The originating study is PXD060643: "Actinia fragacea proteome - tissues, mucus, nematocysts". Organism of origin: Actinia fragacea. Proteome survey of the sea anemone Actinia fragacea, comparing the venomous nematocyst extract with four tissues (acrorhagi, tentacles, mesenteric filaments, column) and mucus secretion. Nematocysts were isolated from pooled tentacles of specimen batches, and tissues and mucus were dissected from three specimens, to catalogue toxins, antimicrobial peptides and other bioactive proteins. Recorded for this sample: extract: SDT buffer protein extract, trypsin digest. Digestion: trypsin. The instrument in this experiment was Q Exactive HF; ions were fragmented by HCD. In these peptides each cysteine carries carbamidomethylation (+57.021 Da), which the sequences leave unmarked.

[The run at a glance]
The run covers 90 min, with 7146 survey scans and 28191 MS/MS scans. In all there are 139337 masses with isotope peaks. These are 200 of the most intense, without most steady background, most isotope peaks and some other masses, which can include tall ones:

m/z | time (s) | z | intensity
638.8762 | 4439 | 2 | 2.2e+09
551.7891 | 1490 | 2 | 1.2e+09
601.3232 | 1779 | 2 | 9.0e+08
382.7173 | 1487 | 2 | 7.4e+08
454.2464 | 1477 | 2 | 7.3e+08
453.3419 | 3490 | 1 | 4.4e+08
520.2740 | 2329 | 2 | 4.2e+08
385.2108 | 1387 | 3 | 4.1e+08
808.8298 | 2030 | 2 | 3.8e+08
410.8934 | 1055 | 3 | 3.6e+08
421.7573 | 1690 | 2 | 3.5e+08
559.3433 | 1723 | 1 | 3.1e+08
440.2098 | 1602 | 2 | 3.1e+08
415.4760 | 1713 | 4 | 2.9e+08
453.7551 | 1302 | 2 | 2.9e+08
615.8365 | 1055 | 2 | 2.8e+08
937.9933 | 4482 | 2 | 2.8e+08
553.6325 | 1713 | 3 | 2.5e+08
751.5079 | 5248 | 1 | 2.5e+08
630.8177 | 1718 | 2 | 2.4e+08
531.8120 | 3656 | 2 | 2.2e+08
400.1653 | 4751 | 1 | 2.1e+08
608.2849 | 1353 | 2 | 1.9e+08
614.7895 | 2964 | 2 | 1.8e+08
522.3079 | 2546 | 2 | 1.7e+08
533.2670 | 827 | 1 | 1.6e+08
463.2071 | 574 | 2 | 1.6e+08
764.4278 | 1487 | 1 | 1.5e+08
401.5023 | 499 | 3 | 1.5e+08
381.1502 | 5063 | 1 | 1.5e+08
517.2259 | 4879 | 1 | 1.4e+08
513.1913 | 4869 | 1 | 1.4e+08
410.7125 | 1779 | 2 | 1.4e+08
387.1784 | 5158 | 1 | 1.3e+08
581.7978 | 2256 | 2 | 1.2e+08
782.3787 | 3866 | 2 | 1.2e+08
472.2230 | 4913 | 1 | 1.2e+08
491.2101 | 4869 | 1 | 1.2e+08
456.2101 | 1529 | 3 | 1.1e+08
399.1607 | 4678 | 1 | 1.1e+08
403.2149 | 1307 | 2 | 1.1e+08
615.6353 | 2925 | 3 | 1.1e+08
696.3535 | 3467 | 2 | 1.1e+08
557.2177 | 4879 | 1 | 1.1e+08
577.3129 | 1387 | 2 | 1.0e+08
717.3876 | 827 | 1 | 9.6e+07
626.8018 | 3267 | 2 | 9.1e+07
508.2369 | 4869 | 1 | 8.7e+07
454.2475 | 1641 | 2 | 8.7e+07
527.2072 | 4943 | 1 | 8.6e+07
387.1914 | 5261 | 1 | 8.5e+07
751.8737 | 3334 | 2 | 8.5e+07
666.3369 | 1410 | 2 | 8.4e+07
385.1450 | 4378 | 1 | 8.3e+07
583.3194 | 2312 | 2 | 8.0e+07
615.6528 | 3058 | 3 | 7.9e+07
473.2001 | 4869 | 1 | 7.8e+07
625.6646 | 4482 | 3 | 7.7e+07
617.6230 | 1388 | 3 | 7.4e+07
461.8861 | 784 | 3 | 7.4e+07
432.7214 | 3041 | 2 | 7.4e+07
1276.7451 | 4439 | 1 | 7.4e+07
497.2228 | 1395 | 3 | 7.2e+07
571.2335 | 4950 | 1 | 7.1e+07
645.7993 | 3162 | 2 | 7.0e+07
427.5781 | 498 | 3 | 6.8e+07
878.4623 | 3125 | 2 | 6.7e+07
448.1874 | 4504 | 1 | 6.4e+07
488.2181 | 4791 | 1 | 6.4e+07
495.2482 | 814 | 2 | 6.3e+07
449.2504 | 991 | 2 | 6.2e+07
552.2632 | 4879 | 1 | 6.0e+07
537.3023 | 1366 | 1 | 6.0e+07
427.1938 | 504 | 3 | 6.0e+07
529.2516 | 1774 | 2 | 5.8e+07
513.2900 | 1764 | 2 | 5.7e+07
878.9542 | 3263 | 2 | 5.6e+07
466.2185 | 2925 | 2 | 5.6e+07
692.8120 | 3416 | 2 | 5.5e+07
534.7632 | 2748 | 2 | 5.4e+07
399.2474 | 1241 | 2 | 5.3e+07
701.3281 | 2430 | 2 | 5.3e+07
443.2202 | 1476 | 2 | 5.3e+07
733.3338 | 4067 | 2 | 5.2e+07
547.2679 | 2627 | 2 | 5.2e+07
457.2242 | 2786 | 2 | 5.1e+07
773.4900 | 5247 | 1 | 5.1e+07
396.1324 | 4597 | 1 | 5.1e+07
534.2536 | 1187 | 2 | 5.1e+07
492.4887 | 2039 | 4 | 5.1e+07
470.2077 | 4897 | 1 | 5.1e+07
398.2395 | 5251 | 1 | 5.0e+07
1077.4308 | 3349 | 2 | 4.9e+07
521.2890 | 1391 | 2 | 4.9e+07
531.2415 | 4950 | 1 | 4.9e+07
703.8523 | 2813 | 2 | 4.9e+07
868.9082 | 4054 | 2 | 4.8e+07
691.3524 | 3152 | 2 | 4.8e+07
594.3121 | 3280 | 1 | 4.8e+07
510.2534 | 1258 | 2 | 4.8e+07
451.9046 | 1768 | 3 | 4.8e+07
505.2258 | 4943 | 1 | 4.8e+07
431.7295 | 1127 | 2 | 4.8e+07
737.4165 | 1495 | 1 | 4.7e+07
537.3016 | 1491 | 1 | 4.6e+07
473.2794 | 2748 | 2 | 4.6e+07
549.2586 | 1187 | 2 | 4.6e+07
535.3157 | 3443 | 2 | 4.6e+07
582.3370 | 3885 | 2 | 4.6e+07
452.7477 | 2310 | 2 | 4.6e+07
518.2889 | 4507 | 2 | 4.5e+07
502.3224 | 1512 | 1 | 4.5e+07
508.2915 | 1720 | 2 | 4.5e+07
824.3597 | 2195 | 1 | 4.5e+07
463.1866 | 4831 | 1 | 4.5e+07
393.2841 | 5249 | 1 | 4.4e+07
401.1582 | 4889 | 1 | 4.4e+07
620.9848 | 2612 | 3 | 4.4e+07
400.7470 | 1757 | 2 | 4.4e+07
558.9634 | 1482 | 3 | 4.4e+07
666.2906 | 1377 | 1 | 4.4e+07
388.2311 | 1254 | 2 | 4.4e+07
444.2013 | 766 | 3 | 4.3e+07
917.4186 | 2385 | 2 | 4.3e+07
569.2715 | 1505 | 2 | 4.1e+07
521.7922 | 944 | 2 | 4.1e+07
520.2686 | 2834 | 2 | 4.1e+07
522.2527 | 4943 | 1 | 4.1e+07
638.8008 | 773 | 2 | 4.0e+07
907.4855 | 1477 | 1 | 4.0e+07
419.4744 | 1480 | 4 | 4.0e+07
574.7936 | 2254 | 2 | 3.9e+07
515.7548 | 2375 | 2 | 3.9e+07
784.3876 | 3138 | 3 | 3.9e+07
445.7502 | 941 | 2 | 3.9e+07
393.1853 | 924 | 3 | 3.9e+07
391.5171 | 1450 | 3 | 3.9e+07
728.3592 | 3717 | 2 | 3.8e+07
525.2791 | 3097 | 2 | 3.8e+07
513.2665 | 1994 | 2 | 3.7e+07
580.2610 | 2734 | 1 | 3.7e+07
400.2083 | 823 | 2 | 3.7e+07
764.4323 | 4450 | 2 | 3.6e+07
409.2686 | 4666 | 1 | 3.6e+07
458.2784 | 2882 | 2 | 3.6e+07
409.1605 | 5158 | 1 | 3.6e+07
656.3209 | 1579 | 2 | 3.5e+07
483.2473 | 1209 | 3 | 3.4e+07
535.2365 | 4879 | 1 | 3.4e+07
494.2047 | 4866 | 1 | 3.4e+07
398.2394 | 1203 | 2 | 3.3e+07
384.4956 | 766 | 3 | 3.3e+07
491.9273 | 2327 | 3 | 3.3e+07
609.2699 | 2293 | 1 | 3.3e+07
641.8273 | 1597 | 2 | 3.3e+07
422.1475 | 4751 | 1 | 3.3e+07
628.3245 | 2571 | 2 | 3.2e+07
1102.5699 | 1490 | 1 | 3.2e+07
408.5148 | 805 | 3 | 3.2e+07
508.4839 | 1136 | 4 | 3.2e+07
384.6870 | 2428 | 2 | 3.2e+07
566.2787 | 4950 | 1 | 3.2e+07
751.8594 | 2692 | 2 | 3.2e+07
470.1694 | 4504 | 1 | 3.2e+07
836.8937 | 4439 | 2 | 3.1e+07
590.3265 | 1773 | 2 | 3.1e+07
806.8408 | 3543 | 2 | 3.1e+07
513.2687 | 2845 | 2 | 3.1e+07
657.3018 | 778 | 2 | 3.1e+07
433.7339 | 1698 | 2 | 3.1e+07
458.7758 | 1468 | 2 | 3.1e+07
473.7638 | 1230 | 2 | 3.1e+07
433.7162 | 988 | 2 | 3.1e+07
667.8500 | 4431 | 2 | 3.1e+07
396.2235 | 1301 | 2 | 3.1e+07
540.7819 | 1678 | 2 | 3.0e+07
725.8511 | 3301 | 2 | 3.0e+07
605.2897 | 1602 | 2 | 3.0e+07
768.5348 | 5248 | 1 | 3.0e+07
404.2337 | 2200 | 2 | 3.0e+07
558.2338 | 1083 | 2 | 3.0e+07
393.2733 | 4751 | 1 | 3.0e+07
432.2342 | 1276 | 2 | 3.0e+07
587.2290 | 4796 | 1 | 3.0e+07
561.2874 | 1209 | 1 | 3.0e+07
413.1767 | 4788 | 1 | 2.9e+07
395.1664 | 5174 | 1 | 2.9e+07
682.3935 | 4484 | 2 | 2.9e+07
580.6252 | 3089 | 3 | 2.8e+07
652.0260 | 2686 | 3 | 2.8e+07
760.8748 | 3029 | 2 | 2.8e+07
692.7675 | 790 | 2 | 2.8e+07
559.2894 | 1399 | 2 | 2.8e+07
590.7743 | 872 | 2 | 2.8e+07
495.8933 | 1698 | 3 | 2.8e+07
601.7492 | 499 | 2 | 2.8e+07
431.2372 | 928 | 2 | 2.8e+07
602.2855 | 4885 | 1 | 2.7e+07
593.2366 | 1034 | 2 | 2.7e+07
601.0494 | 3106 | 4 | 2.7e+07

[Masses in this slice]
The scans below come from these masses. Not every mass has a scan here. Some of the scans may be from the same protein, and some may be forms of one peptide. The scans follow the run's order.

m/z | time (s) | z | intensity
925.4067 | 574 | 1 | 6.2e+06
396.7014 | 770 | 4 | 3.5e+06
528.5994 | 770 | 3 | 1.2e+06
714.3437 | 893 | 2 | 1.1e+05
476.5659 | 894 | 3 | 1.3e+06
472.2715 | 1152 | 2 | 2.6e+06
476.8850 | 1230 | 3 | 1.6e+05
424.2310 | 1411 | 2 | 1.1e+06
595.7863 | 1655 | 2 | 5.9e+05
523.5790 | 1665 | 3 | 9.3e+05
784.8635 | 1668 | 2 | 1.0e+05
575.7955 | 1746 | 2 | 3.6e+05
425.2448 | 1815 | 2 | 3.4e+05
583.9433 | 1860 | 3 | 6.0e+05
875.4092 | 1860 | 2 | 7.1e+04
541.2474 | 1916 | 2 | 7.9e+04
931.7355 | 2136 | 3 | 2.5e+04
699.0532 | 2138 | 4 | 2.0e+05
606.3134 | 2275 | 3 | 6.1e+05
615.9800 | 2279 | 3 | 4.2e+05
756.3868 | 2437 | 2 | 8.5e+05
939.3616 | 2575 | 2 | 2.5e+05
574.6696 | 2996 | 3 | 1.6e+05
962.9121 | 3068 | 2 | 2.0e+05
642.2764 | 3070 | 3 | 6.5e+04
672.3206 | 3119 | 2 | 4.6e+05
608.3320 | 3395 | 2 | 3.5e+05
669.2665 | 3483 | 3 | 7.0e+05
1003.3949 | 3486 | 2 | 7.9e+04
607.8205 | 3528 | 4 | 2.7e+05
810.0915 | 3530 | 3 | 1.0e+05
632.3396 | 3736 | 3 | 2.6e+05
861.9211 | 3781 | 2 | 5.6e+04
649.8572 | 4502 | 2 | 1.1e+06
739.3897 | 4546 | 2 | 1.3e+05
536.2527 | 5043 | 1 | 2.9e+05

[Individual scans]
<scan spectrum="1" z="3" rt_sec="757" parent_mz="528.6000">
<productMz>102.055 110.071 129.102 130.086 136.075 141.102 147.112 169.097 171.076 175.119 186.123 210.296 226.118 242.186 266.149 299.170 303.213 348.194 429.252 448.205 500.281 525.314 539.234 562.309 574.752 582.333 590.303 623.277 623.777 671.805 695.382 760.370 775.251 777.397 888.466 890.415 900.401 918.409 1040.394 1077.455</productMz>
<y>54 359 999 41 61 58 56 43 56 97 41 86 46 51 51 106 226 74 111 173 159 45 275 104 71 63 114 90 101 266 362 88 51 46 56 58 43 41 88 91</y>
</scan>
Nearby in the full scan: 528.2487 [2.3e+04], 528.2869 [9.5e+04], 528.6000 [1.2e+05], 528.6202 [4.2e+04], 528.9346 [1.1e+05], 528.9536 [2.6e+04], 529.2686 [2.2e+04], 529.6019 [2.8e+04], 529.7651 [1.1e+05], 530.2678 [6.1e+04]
Interpretation: LKPPAPSGECEDKR, 0.90
Peak assignments: 539.234 = y(9)++, 671.805 = y(12)++, 303.213 = y(2), 448.205 = y(12)+++, 623.777 = y(11)++ isotope, 175.119 = y(1), 1077.455 = y(9), 623.277 = y(11)++, 574.752 = y(10)++, 102.055 = imm(E), 266.149 = internal PPA, 242.186 = b(2)

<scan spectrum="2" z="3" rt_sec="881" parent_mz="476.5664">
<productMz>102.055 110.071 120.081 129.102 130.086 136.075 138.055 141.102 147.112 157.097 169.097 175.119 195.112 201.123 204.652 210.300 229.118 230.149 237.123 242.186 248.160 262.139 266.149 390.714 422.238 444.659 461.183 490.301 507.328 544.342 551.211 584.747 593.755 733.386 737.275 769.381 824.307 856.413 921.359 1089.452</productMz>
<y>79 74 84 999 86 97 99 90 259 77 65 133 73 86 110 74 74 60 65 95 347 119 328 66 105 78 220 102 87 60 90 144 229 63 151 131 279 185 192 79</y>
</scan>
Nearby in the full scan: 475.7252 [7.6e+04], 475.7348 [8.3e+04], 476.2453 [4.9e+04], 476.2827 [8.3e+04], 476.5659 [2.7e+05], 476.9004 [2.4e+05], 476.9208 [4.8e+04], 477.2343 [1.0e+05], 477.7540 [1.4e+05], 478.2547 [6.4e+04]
Compared with scan 1, the neutral mass is about 156.10 Da lighter. Shared peaks include scan 1's b(2). Moved by the same mass, divided by the ion's charge: that scan's y(2) to 147.112 (y(1) here), y(9) to 921.359 (y(8) here), y(9)++ to 461.183 (y(8)++ here), y(12)++ to 593.755 (y(11)++ here).
Interpretation: LKPPAPSGECEDK, 0.99
Peak assignments: 129.102 = y(1)-H2O, 266.149 = internal PPA, 824.307 = y(7), 147.112 = y(1), 593.755 = y(11)++, 461.183 = y(8)++, 921.359 = y(8), 737.275 = y(6), 584.747 = y(11)-H2O++, 262.139 = y(2), 490.301 = b(5)-NH3, 242.186 = b(2), 551.211 = y(4), 507.328 = b(5), 130.086 = y(1)-NH3, 102.055 = imm(E), 1089.452 = y(10)

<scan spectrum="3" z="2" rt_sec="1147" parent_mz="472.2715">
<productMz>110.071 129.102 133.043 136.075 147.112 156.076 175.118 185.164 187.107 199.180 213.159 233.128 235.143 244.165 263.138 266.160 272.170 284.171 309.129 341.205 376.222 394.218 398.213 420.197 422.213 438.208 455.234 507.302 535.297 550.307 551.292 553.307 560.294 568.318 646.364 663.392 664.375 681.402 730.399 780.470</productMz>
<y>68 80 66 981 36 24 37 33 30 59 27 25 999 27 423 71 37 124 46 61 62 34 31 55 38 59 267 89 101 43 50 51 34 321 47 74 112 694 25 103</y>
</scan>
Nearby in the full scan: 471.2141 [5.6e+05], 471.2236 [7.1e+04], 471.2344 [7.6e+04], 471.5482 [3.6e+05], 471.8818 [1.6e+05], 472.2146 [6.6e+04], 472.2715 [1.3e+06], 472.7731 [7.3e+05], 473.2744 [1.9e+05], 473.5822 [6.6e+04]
Interpretation: YVLIGNHK, 0.99
Peak assignments: 235.143 = a(2), 136.075 = imm(Y), 681.402 = y(6), 263.138 = b(2), 568.318 = y(5), 455.234 = y(4), 284.171 = y(2), 664.375 = y(6)-NH3, 780.470 = y(7), 129.102 = y(1)-H2O, 266.160 = y(2)-H2O, 110.071 = imm(H), 376.222 = b(3), 341.205 = y(6)++, 438.208 = y(4)-NH3, 551.292 = y(5)-NH3, 309.129 = internal GNH, 422.213 = internal IGNH, 147.112 = y(1), 185.164 = internal VL-CO, 398.213 = y(3), 213.159 = internal VL

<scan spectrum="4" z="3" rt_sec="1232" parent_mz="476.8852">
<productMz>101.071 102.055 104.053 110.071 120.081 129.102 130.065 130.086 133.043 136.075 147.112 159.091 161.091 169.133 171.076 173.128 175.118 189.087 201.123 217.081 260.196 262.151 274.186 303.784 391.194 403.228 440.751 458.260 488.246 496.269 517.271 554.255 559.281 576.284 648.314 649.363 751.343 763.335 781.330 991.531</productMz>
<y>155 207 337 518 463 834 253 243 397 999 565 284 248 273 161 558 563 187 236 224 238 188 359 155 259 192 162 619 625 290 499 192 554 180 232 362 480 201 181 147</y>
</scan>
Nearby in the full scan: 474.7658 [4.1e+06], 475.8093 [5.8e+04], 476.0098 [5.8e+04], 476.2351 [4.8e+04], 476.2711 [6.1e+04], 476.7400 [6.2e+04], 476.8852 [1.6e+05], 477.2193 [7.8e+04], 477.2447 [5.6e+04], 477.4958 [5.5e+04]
Interpretation: unassigned

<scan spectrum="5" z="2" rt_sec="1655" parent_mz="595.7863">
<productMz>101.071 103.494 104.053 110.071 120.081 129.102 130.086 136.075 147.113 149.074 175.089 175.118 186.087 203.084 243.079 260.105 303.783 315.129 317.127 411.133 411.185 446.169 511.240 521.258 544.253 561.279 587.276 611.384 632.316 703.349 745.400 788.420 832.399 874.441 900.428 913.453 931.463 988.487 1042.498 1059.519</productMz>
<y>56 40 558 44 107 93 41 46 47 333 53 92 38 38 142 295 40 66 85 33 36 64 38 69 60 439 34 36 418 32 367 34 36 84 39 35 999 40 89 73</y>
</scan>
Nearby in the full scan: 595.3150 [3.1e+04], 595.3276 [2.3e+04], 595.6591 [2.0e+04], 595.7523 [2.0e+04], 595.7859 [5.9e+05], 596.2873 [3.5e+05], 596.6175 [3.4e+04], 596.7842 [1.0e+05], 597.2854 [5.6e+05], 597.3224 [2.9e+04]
Interpretation: MQGEIAPASMR, 0.99
Peak assignments: 931.463 = y(9), 104.053 = imm(M), 561.279 = y(5), 632.316 = y(6), 745.400 = y(7), 260.105 = b(2), 243.079 = b(2)-NH3, 175.118 = y(1), 1042.498 = y(10)-NH3, 317.127 = b(3), 874.441 = y(8), 1059.519 = y(10), 521.258 = y(10)-H2O++, 315.129 = internal QGE, 446.169 = b(4), 544.253 = y(5)-NH3, 101.071 = imm(Q), 186.087 = internal QG, 913.453 = y(9)-H2O, 587.276 = prec-NH3++

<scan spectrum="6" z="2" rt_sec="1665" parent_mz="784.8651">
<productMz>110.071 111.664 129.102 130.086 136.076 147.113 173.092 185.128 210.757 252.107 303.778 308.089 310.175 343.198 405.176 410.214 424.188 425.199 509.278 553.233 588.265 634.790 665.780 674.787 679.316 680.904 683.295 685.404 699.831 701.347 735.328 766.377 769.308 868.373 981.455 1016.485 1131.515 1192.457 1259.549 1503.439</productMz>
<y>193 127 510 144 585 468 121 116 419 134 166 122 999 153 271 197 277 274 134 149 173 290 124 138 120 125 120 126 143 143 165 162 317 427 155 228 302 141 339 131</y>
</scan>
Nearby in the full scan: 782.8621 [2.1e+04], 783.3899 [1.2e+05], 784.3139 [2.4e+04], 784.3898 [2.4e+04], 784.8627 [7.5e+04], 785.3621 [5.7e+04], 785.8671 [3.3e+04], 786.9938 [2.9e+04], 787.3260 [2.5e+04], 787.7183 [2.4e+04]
Interpretation: VSNHDSEVLYDYK, 0.99
Peak assignments: 310.175 = y(2), 136.076 = imm(Y), 129.102 = y(1)-H2O, 147.113 = y(1), 868.373 = b(8), 1259.549 = b(11), 769.308 = b(7), 1131.515 = y(9), 634.790 = y(10)++, 425.199 = y(3), 1016.485 = y(8), 110.071 = imm(H), 588.265 = y(4), 735.328 = y(12)++, 981.455 = b(9), 553.233 = b(5), 130.086 = y(1)-NH3, 701.347 = y(5), 252.107 = internal NH, 683.295 = y(11)-NH3++

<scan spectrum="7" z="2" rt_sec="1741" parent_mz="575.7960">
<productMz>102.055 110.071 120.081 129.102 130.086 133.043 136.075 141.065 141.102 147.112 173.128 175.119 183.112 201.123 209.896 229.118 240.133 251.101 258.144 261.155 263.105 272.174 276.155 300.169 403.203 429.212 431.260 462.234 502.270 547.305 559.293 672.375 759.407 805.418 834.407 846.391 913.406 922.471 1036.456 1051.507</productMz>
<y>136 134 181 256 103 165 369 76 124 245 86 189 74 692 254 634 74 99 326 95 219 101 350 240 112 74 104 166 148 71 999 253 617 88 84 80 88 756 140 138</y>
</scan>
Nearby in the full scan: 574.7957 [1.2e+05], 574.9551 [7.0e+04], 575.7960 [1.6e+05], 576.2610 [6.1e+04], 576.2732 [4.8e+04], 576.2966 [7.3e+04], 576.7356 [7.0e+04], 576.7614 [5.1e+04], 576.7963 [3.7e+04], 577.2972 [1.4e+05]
Interpretation: VEYSIGVNNR, 0.99
Peak assignments: 559.293 = y(5), 922.471 = y(8), 201.123 = a(2), 229.118 = b(2), 759.407 = y(7), 136.075 = imm(Y), 258.144 = internal SIG, 672.375 = y(6), 175.119 = y(1), 502.270 = y(4), 1051.507 = y(9), 102.055 = imm(E), 403.203 = y(3), 251.101 = internal YS, 240.133 = internal SIG-H2O

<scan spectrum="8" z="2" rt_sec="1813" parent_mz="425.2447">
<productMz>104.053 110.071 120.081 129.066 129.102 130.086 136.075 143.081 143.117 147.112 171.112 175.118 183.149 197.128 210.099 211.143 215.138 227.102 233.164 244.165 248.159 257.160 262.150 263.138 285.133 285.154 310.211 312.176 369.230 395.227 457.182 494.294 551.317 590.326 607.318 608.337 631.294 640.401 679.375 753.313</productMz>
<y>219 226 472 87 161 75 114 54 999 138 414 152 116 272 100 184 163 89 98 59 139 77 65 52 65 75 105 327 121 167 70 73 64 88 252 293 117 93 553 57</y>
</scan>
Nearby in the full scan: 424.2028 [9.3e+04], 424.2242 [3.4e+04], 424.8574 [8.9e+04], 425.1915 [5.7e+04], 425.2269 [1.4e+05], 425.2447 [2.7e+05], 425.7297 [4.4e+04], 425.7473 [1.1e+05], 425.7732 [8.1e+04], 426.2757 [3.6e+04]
Interpretation: GLAGGVFTK, 0.99
Peak assignments: 143.117 = a(2), 679.375 = y(7), 120.081 = imm(F), 171.112 = b(2), 608.337 = y(6), 395.227 = y(3), 129.102 = y(1)-H2O, 248.159 = y(2), 147.112 = y(1), 590.326 = y(6)-H2O, 129.066 = internal AG, 285.154 = internal AGGV, 130.086 = y(1)-NH3, 494.294 = y(4), 551.317 = y(5)

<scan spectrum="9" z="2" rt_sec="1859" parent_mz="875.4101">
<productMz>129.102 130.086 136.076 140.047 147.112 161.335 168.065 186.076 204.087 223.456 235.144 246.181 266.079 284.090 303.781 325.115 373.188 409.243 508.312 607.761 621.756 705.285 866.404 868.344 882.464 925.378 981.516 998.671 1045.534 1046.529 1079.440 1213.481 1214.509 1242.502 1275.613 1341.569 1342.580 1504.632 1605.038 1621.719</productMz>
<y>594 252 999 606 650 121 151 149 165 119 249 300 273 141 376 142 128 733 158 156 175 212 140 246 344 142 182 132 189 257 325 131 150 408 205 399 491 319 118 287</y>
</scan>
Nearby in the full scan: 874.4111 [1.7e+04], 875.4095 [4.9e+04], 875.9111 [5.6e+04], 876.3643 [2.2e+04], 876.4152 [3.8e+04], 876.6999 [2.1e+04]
Interpretation: KGCETEYGPGYVYVK, 0.99
Peak assignments: 136.076 = imm(Y), 409.243 = y(3), 147.112 = y(1), 129.102 = y(1)-H2O, 1342.580 = b(12) isotope, 1242.502 = b(11), 1341.569 = b(12), 882.464 = y(8), 1079.440 = b(10), 1504.632 = b(13), 246.181 = y(2), 1621.719 = y(14), 130.086 = y(1)-NH3, 868.344 = b(7), 705.285 = b(6), 1275.613 = y(11), 1045.534 = y(9), 621.756 = b(11)++, 508.312 = y(4), 1214.509 = a(11), 925.378 = b(8), 866.404 = prec-H2O++

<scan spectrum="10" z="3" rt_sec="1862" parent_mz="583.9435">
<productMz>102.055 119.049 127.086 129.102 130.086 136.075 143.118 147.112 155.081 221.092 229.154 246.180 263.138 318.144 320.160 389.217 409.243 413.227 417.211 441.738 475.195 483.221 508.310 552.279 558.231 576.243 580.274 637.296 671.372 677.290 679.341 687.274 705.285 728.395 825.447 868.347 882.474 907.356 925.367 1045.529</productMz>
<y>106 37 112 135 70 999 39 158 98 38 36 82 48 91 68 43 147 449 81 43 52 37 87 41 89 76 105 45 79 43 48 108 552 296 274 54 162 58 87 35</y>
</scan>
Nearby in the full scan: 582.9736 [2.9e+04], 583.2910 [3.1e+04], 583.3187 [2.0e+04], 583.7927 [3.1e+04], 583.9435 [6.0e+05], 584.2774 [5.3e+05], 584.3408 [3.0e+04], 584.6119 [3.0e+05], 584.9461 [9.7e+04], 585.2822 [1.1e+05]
Same neutral mass as scan 9, in a different charge state and at about the same time. Recurring here: that scan's b(7), b(8), y(1), y(2), y(3), y(4), y(8) and y(9).
Interpretation: KGCETEYGPGYVYVK, 0.99
Peak assignments: 136.075 = imm(Y), 705.285 = b(6), 413.227 = y(7)++, 728.395 = y(6), 825.447 = y(7), 882.474 = y(8), 147.112 = y(1), 409.243 = y(3), 129.102 = y(1)-H2O, 127.086 = internal GP-CO, 687.274 = b(6)-H2O, 102.055 = imm(E), 580.274 = internal PGYVY, 155.081 = internal GP, 318.144 = internal YGP, 558.231 = b(5)-H2O, 925.367 = b(8), 508.310 = y(4), 246.180 = y(2), 417.211 = internal PGYV, 671.372 = y(5), 576.243 = b(5), 130.086 = y(1)-NH3, 320.160 = internal GYV, 907.356 = b(8)-H2O, 868.347 = b(7), 475.195 = b(4), 263.138 = internal YV, 679.341 = internal PGYVYV, 677.290 = a(6), 441.738 = y(8)++, 221.092 = internal YG, 483.221 = internal GYVY, 229.154 = y(2)-NH3, 1045.529 = y(9)

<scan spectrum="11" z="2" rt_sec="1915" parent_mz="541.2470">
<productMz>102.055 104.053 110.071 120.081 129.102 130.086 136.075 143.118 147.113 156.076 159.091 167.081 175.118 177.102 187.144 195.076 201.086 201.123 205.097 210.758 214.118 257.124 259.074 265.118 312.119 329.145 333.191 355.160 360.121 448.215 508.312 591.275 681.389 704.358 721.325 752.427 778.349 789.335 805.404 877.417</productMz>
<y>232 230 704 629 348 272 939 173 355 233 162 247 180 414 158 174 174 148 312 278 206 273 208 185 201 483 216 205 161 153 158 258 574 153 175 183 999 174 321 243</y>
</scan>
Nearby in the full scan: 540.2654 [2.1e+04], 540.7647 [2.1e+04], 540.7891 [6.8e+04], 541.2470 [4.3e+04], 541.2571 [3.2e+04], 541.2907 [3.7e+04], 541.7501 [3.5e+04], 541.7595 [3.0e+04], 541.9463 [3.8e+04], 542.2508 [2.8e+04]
Interpretation: EM(ox)TLEEWK, 0.99
Peak assignments: 147.113 = y(1), 129.102 = y(1)-H2O, 805.404 = y(6), 130.086 = y(1)-NH3, 591.275 = y(4), 102.055 = a(1), 104.053 = imm(M), 333.191 = y(2), 259.074 = b(2)-H2O, 159.091 = imm(W), 360.121 = b(3)-H2O, 704.358 = y(5)

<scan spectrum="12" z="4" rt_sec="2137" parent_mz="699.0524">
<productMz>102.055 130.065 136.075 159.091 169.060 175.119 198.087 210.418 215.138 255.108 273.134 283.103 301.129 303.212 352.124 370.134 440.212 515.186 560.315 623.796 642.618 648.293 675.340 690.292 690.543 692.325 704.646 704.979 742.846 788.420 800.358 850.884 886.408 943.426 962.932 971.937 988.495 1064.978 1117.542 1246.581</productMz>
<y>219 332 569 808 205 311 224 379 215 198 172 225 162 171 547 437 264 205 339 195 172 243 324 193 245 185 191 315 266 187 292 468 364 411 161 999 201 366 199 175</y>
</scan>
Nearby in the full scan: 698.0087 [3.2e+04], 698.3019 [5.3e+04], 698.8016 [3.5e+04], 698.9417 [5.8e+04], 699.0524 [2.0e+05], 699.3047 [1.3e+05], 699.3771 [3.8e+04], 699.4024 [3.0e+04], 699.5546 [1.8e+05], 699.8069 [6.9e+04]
Interpretation: EGGGSYNWGNATDTHEEEALDQEKR, 0.99
Peak assignments: 971.937 = y(17)++, 159.091 = imm(W), 136.075 = imm(Y), 850.884 = y(14)++, 370.134 = b(5)-H2O, 943.426 = y(16)++, 1064.978 = y(18)++, 886.408 = y(15)++, 560.315 = y(4), 675.340 = y(5), 175.119 = y(1), 800.358 = y(13)++, 742.846 = y(12)++, 648.293 = y(17)+++, 283.103 = b(4)-H2O, 102.055 = a(1), 169.060 = b(2)-H2O, 988.495 = y(8), 1117.542 = y(9), 623.796 = y(10)++, 788.420 = y(6), 692.325 = y(11)++, 1246.581 = y(10), 273.134 = internal NW-CO, 303.212 = y(2), 301.129 = internal NW, 962.932 = y(17)-H2O++

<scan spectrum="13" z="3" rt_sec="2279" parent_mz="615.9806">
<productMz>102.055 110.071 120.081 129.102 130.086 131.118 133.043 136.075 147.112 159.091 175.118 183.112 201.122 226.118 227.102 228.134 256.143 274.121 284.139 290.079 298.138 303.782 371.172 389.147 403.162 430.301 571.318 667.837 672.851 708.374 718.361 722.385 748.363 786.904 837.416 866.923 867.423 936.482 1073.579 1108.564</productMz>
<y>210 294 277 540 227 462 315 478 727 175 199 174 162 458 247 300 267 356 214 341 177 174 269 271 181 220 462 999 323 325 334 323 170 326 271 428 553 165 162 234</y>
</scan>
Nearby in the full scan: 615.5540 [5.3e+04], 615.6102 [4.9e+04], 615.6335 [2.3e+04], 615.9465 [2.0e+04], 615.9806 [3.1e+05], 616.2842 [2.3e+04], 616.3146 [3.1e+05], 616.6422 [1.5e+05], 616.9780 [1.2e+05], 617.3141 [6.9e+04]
Interpretation: ICEVAEADKADVDIAVK, 0.90
Peak assignments: 147.112 = y(1), 867.423 = y(16)++ isotope, 129.102 = y(1)-H2O, 866.923 = y(16)++, 274.121 = b(2), 786.904 = y(15)++, 672.851 = y(13)++, 722.385 = y(14)++, 133.043 = imm(C(cam)), 389.147 = internal CEV, 130.086 = y(1)-NH3, 430.301 = y(4), 102.055 = imm(E), 403.162 = b(3), 1073.579 = y(10)

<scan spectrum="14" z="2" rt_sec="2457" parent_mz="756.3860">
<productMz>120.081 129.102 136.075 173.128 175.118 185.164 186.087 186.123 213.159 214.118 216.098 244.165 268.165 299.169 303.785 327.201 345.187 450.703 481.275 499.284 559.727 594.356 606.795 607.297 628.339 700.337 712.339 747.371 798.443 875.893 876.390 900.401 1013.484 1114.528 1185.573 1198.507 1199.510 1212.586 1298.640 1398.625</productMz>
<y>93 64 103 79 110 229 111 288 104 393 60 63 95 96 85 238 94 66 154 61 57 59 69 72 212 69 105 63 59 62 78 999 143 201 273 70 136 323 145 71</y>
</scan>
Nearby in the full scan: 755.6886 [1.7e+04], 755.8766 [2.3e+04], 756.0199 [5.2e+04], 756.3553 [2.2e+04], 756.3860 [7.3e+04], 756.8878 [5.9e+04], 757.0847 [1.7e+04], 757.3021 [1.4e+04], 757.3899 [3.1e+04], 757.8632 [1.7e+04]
Interpretation: NVIATIPGSEEPD(me)R, 0.20 or NVIATIPGSE(me)EPDR, 0.10 or NVIATIPGSEE(me)PDR, 0.10
Peak assignments (best match): 900.401 = y(8), 214.118 = b(2), 186.123 = a(2), 1185.573 = y(11), 327.201 = b(3), 185.164 = internal VI-CO, 1114.528 = y(10), 481.275 = b(5)-H2O, 1298.640 = y(12), 1013.484 = y(9), 175.118 = y(1), 213.159 = internal VI, 268.165 = internal IPG, 450.703 = y(8)++, 747.371 = prec-H2O++, 499.284 = b(5), 594.356 = b(6)-H2O

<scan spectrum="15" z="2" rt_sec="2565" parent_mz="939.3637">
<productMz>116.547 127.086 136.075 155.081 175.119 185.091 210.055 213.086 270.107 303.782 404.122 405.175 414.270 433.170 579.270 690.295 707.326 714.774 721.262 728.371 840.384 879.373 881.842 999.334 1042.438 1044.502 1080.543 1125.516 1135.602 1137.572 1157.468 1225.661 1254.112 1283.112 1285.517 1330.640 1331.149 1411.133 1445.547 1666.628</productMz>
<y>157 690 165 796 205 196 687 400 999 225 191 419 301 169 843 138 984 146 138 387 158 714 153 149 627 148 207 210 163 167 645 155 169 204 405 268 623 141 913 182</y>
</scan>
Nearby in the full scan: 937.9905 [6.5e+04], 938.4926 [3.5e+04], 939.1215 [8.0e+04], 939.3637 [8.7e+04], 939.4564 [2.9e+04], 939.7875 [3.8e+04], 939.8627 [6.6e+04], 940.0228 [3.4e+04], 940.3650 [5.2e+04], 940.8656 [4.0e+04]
Interpretation: DPGYCQDYGDQPFCR, 0.99
Peak assignments: 270.107 = b(3), 707.326 = y(5), 1445.547 = y(11), 579.270 = y(4), 155.081 = internal PG, 879.373 = y(7), 127.086 = internal PG-CO, 1157.468 = y(9), 1042.438 = y(8), 405.175 = a(4), 1285.517 = y(10), 213.086 = b(2), 175.119 = y(1), 185.091 = a(2), 404.122 = internal CQD, 433.170 = b(4), 136.075 = imm(Y), 881.842 = y(14)++, 999.334 = b(8), 714.774 = y(11)-NH3++, 721.262 = b(6), 690.295 = y(5)-NH3

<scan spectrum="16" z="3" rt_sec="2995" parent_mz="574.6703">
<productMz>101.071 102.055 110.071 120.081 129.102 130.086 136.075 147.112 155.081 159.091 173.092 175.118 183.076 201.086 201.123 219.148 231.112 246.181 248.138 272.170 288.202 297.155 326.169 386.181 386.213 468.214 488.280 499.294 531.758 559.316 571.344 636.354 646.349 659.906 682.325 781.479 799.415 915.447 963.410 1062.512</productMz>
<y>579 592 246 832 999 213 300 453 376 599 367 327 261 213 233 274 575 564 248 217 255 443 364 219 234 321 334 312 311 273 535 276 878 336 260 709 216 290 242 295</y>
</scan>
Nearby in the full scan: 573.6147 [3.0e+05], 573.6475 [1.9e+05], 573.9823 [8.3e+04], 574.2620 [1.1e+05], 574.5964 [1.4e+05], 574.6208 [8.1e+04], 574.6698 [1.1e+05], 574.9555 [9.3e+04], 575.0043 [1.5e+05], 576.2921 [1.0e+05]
Interpretation: QFQPAQLKPLPIDVK, 0.90
Peak assignments: 129.102 = y(1)-H2O, 120.081 = imm(F), 781.479 = y(7), 101.071 = a(1), 246.181 = y(2), 571.344 = y(5), 147.112 = y(1), 297.155 = internal QPA, 326.169 = internal PID, 659.906 = y(12)++, 682.325 = b(6)-H2O, 248.138 = a(2), 386.181 = b(3)-H2O, 130.086 = y(1)-NH3
Probable second peptide in the scan: EAEGSWFDYHLNPR (3+), giving 175.118 = y(1), 201.086 = b(2), 272.170 = y(2), 386.213 = y(3), 499.294 = y(4), 636.354 = y(5), 799.415 = y(6)

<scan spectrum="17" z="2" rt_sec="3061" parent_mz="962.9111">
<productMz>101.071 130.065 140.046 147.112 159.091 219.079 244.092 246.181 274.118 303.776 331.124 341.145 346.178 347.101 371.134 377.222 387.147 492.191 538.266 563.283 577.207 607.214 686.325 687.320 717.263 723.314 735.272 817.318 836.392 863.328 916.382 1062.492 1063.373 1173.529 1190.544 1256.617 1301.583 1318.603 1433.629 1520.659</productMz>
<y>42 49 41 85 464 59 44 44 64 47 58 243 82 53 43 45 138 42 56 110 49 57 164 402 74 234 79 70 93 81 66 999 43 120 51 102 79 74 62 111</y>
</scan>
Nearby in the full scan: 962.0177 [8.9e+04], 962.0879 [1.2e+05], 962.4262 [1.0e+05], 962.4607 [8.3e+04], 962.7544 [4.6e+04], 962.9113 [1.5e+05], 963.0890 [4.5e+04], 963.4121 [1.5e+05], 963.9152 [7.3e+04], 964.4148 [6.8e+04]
Interpretation: MSWSDQQPEICGEMVK, 0.99
Peak assignments: 1062.492 = y(9), 159.091 = imm(W), 723.314 = y(6), 387.147 = b(3)-H2O, 1173.529 = y(10)-NH3, 1520.659 = y(13), 563.283 = y(5), 836.392 = y(7), 147.112 = y(1), 863.328 = b(7), 1301.583 = y(11)-NH3, 735.272 = b(6), 717.263 = b(6)-H2O, 1318.603 = y(11), 274.118 = internal SW, 1433.629 = y(12), 219.079 = b(2), 331.124 = internal SDQ, 607.214 = b(5), 347.101 = internal CGE, 1190.544 = y(10), 377.222 = y(3), 246.181 = y(2), 244.092 = internal DQ, 101.071 = imm(Q), 492.191 = b(4)

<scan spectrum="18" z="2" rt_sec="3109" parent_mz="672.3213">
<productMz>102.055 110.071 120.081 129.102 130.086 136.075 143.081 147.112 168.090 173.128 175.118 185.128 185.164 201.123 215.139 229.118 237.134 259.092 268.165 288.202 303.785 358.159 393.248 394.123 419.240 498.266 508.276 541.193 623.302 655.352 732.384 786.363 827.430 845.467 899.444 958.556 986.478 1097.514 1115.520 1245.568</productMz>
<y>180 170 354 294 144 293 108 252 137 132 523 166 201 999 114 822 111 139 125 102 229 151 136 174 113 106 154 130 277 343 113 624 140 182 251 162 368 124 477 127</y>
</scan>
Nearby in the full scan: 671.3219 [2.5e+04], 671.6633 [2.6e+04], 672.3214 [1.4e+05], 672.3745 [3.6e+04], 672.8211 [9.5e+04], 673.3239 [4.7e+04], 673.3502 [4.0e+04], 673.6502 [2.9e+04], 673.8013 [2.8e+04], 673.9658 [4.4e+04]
Interpretation: VEESIYDDFVK, 0.99
Peak assignments: 201.123 = a(2), 229.118 = b(2), 786.363 = y(6), 1115.520 = y(9), 986.478 = y(8), 120.081 = imm(F), 129.102 = y(1)-H2O, 136.075 = imm(Y), 623.302 = y(5), 147.112 = y(1), 899.444 = y(7), 102.055 = imm(E), 394.123 = internal YDD, 508.276 = y(4), 358.159 = b(3), 130.086 = y(1)-NH3, 259.092 = internal EE, 393.248 = y(3), 541.193 = internal YDDF, 1097.514 = y(9)-H2O

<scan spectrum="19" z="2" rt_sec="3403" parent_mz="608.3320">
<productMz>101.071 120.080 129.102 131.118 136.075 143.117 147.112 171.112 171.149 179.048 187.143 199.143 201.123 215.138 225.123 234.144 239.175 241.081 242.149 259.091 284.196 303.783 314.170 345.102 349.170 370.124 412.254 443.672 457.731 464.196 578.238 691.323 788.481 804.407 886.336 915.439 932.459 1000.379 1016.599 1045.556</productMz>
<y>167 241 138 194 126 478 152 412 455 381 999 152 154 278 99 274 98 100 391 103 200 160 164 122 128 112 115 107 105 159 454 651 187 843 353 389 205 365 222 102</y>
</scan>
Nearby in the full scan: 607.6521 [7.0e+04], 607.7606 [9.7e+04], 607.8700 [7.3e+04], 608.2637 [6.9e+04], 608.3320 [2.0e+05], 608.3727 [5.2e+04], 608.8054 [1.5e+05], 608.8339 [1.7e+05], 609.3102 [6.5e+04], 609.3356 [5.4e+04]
Interpretation: GLLQLINDDSK, 0.99
Peak assignments: 804.407 = y(7), 691.323 = y(6), 143.117 = a(2), 578.238 = y(5), 171.112 = b(2), 242.149 = internal LQ, 915.439 = y(8)-NH3, 234.144 = y(2), 932.459 = y(8), 284.196 = b(3), 101.071 = imm(Q), 464.196 = y(4), 147.112 = y(1), 129.102 = y(1)-H2O, 349.170 = y(3), 345.102 = internal NDD, 412.254 = b(4), 457.731 = y(8)-H2O++, 1045.556 = y(9)

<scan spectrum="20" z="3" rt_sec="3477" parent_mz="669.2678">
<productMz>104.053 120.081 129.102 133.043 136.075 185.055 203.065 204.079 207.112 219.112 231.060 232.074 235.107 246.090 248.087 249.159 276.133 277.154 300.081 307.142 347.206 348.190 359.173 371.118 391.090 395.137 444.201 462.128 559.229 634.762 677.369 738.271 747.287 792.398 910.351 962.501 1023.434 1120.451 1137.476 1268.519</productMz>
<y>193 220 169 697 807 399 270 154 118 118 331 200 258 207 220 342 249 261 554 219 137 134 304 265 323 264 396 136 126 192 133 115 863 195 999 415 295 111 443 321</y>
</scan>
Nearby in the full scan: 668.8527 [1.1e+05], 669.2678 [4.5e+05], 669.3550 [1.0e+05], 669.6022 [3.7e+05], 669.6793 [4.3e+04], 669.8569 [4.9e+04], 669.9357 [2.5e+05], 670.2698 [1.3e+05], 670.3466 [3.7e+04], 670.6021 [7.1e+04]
Interpretation: DDCAYLMNLYGMDHCK, 0.99
Peak assignments: 910.351 = y(7), 747.287 = y(6), 136.075 = imm(Y), 133.043 = imm(C(cam)), 1137.476 = y(9), 444.201 = y(3), 249.159 = internal YL-CO, 231.060 = b(2), 391.090 = b(3), 1268.519 = y(10), 359.173 = internal LMN, 1023.434 = y(8), 203.065 = a(2), 395.137 = internal CAY, 277.154 = internal YL, 235.107 = internal AY, 307.142 = y(2), 246.090 = internal MN, 232.074 = internal CA, 104.053 = imm(M), 634.762 = y(10)++, 129.102 = y(1)-H2O, 204.079 = internal CA-CO, 462.128 = b(4), 348.190 = internal AYL, 559.229 = y(4), 207.112 = internal AY-CO, 738.271 = b(6), 1120.451 = y(9)-NH3
Probable second peptide in the scan: FAGVGLDAVQGFR (2+), giving 219.112 = b(2), 276.133 = b(3), 677.369 = y(6), 792.398 = y(7), 962.501 = y(9)

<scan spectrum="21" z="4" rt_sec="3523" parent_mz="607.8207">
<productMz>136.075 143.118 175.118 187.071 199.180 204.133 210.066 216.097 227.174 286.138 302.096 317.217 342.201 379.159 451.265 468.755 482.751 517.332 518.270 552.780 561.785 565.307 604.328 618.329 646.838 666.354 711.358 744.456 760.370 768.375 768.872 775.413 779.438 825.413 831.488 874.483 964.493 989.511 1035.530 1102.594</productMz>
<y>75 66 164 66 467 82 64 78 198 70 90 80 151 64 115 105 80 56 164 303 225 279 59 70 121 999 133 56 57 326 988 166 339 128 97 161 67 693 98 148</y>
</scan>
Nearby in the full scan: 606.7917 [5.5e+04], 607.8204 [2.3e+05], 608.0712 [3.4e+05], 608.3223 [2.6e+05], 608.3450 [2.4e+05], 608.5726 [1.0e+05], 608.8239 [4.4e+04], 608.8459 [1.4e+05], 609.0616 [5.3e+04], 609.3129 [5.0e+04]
Interpretation: FTERPHPVASIGEDLITNYIR, 0.99
Peak assignments: 666.354 = y(5), 768.872 = b(14)++, 199.180 = internal LI-CO, 779.438 = y(6), 768.375 = b(6), 552.780 = b(10)-H2O++, 565.307 = y(4), 561.785 = b(10)++, 227.174 = internal LI, 518.270 = b(9)++, 175.118 = y(1), 342.201 = internal DLI, 711.358 = b(13)++, 825.413 = b(15)++, 646.838 = b(12)++, 451.265 = y(3), 1035.530 = b(9), 302.096 = internal GED, 482.751 = b(8)++, 216.097 = internal TN, 136.075 = imm(Y), 618.329 = b(11)++, 964.493 = b(8), 187.071 = internal GE, 379.159 = internal TNY

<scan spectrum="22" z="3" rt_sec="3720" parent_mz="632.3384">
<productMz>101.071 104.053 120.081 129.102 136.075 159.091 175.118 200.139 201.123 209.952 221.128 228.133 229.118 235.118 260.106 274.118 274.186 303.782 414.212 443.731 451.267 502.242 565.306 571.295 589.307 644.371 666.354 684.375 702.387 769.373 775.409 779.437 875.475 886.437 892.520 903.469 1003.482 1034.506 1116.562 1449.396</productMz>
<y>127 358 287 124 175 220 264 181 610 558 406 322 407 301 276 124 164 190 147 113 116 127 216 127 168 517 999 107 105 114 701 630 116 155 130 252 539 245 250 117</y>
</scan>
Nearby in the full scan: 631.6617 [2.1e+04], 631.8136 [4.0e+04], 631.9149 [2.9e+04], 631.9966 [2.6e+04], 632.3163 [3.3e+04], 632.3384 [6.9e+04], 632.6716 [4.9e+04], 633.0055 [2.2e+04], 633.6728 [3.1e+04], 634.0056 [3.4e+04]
Against scan 21, this peptide measures about 533.26 Da lighter. Shared peaks include that scan's y(1), y(3), y(4), y(5) and y(6). Shifted by that mass, divided by the ion's charge: that scan's b(6) to 235.118 (b(2) here), b(14)++ to 502.242 (b(10)++ here).
Interpretation: PHPVASIGEDLITNYIR, 0.99
Peak assignments: 666.354 = y(5), 779.437 = y(6), 1003.482 = b(10), 235.118 = b(2), 175.118 = y(1), 1116.562 = b(11), 565.306 = y(4), 136.075 = imm(Y), 589.307 = b(6), 892.520 = y(7), 502.242 = b(10)++, 571.295 = b(6)-H2O, 451.267 = y(3), 684.375 = b(7)-H2O, 702.387 = b(7)

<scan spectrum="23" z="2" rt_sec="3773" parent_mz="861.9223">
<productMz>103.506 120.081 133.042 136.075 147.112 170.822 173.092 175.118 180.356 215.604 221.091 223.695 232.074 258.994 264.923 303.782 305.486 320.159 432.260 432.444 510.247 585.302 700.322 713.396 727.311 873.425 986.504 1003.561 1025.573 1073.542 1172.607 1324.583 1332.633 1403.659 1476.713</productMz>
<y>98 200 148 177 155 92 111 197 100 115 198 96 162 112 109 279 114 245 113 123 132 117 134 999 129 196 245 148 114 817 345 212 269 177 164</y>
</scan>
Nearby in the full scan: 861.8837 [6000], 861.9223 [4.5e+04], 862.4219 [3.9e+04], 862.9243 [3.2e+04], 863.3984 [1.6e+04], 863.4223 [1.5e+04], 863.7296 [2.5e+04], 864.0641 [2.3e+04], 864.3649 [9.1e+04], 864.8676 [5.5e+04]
Interpretation: YGVACVSLCPPSWVK, 0.99
Peak assignments: 713.396 = y(6), 1073.542 = y(9), 1172.607 = y(10), 1332.633 = y(11), 986.504 = y(8), 320.159 = b(3), 221.091 = b(2), 873.425 = y(7), 136.075 = imm(Y), 1403.659 = y(12), 232.074 = internal AC, 147.112 = y(1), 133.042 = imm(C(cam)), 432.260 = y(3)

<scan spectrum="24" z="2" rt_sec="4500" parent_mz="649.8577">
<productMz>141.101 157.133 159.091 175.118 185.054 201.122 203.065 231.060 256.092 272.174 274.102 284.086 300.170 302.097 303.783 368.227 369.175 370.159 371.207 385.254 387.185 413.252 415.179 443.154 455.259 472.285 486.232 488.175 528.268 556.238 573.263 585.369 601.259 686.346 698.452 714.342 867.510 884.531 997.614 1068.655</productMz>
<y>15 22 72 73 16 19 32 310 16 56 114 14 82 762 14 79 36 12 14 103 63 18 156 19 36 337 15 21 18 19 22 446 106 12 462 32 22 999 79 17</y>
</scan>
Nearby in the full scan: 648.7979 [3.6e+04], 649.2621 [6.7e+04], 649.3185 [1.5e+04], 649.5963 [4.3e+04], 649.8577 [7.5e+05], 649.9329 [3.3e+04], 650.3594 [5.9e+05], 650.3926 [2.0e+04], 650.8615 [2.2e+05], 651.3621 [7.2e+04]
Interpretation: unassigned

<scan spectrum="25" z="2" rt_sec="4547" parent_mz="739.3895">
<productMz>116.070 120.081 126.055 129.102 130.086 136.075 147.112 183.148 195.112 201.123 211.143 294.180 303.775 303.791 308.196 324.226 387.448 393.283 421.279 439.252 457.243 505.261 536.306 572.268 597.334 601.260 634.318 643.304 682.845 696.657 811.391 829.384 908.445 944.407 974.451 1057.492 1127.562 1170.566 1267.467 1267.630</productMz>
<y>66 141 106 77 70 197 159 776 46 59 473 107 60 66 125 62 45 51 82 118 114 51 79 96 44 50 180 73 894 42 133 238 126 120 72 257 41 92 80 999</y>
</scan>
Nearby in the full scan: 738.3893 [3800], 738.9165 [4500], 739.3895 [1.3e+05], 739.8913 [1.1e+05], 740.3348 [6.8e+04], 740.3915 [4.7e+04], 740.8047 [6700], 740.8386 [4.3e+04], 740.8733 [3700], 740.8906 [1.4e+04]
Interpretation: LPPIIDWADYFK, 0.99
Peak assignments: 1267.630 = y(10), 682.845 = y(11)++, 183.148 = a(2), 211.143 = b(2), 1057.492 = y(8), 829.384 = y(6), 136.075 = imm(Y), 634.318 = y(10)++, 147.112 = y(1), 120.081 = imm(F), 308.196 = b(3), 944.407 = y(7), 439.252 = internal PIID, 457.243 = y(3), 294.180 = y(2), 572.268 = y(4), 421.279 = b(4), 536.306 = internal PPIID, 129.102 = y(1)-H2O, 643.304 = y(5), 130.086 = y(1)-NH3, 324.226 = internal PII, 393.283 = a(4), 195.112 = internal PP

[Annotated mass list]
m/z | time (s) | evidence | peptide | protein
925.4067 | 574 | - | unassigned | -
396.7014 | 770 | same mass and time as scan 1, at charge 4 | LKPPAPSGECEDKR | Uncharacterized protein LOC116297886 (A0A6P8I2N1)
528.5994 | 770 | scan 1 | LKPPAPSGECEDKR | Uncharacterized protein LOC116297886 (A0A6P8I2N1)
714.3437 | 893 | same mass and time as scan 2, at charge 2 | LKPPAPSGECEDK | Uncharacterized protein LOC116297886 (A0A6P8I2N1)
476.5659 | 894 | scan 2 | LKPPAPSGECEDK | Uncharacterized protein LOC116297886 (A0A6P8I2N1)
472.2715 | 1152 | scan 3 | YVLIGNHK | Aminopeptidase NAALADL1-like (A0A6P8HXE0)
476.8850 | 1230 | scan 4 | unassigned | -
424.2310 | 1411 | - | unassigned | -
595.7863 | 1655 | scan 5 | MQGEIAPASMR | Aminopeptidase NAALADL1-like (A0A6P8HXE0)
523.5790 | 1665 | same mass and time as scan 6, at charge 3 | VSNHDSEVLYDYK | Uncharacterized protein LOC116293621 (A0A6P8HKN2)
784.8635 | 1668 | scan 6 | VSNHDSEVLYDYK | Uncharacterized protein LOC116293621 (A0A6P8HKN2)
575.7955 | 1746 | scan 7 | VEYSIGVNNR | Plasminogen activator inhibitor 1 RNA-binding protein-like isoform X1 (A0A6P8IIE3)
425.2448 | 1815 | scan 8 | GLAGGVFTK | Retinal dehydrogenase 1-like (A0A6P8HH62)
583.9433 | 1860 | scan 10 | KGCETEYGPGYVYVK | Uncharacterized protein LOC116293621 (A0A6P8HKN2)
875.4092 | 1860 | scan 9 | KGCETEYGPGYVYVK | Uncharacterized protein LOC116293621 (A0A6P8HKN2)
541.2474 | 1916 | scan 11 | EM(ox)TLEEWK | Plasminogen activator inhibitor 1 RNA-binding protein-like isoform X1 (A0A6P8IIE3)
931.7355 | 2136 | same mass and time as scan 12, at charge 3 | EGGGSYNWGNATDTHEEEALDQEKR | Plasminogen activator inhibitor 1 RNA-binding protein-like isoform X1 (A0A6P8IIE3)
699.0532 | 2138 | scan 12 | EGGGSYNWGNATDTHEEEALDQEKR | Plasminogen activator inhibitor 1 RNA-binding protein-like isoform X1 (A0A6P8IIE3)
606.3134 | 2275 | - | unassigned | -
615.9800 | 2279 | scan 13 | ICEVAEADKADVDIAVK | Retinal dehydrogenase 1-like (A0A6P8HH62)
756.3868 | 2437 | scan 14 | NVIATIPGSEEPD(me)R (only a guess) | Aminopeptidase NAALADL1-like (A0A6P8HXE0), if the peptide is right
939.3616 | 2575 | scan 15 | DPGYCQDYGDQPFCR | Uncharacterized protein LOC116297886 (A0A6P8I2N1)
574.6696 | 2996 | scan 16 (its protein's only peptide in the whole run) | QFQPAQLKPLPIDVK | Uncharacterized protein LOC116288302 (A0A6P8HED8) (rests on one peptide)
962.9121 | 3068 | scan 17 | MSWSDQQPEICGEMVK | Uncharacterized protein LOC116297886 (A0A6P8I2N1)
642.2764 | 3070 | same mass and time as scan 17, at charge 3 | MSWSDQQPEICGEMVK | Uncharacterized protein LOC116297886 (A0A6P8I2N1)
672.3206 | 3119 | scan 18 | VEESIYDDFVK | Retinal dehydrogenase 1-like (A0A6P8HH62)
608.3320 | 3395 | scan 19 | GLLQLINDDSK | 15-hydroxyprostaglandin dehydrogenase [NAD(+)] (A0A6P8H836)
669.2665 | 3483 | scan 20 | DDCAYLMNLYGMDHCK | Uncharacterized protein LOC116297886 (A0A6P8I2N1)
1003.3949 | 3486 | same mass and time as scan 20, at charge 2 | DDCAYLMNLYGMDHCK | Uncharacterized protein LOC116297886 (A0A6P8I2N1)
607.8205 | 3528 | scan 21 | FTERPHPVASIGEDLITNYIR | Aminopeptidase NAALADL1-like (A0A6P8HXE0)
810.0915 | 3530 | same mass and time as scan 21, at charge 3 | FTERPHPVASIGEDLITNYIR | Aminopeptidase NAALADL1-like (A0A6P8HXE0)
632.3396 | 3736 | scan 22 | PHPVASIGEDLITNYIR | Aminopeptidase NAALADL1-like (A0A6P8HXE0)
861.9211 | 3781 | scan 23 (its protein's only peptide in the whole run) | YGVACVSLCPPSWVK | Zonadhesin-like isoform X1 (A0A6P8H8I3) (rests on one peptide)
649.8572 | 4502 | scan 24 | unassigned | -
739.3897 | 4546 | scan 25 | LPPIIDWADYFK | Uncharacterized protein LOC116294908 (A0A6P8I0Q2)
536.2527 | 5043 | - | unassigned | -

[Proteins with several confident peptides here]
- Scans 1, 2, 15, 17 and 20: 5 peptides of Uncharacterized protein LOC116297886 (LOC116297886, A0A6P8I2N1, Actinia tenebrosa). These scans cover residues 46-61, 63-77 and 88-117 of its 144 residues.
- Scans 3, 5, 21 and 22: 4 peptides of Aminopeptidase NAALADL1-like (LOC116297040, A0A6P8HXE0, Actinia tenebrosa). These scans cover residues 52-72, 282-292 and 345-352 of its 727 residues. Scan 14 may belong here too.
- Scans 6, 9 and 10: 2 peptides of Uncharacterized protein LOC116293621 (LOC116293621, A0A6P8HKN2, Actinia tenebrosa). These scans cover residues 54-66 and 152-166 of its 220 residues.
- Scans 7, 11 and 12: 3 peptides of Plasminogen activator inhibitor 1 RNA-binding protein-like isoform X1 (LOC116301688, A0A6P8IIE3, Actinia tenebrosa). These scans cover residues 4-13, 206-230 and 264-271 of its 402 residues.
- Scans 8, 13 and 18: 3 peptides of Retinal dehydrogenase 1-like (LOC116289168, A0A6P8HH62, Actinia tenebrosa). These scans cover residues 37-53, 298-308 and 414-422 of its 488 residues.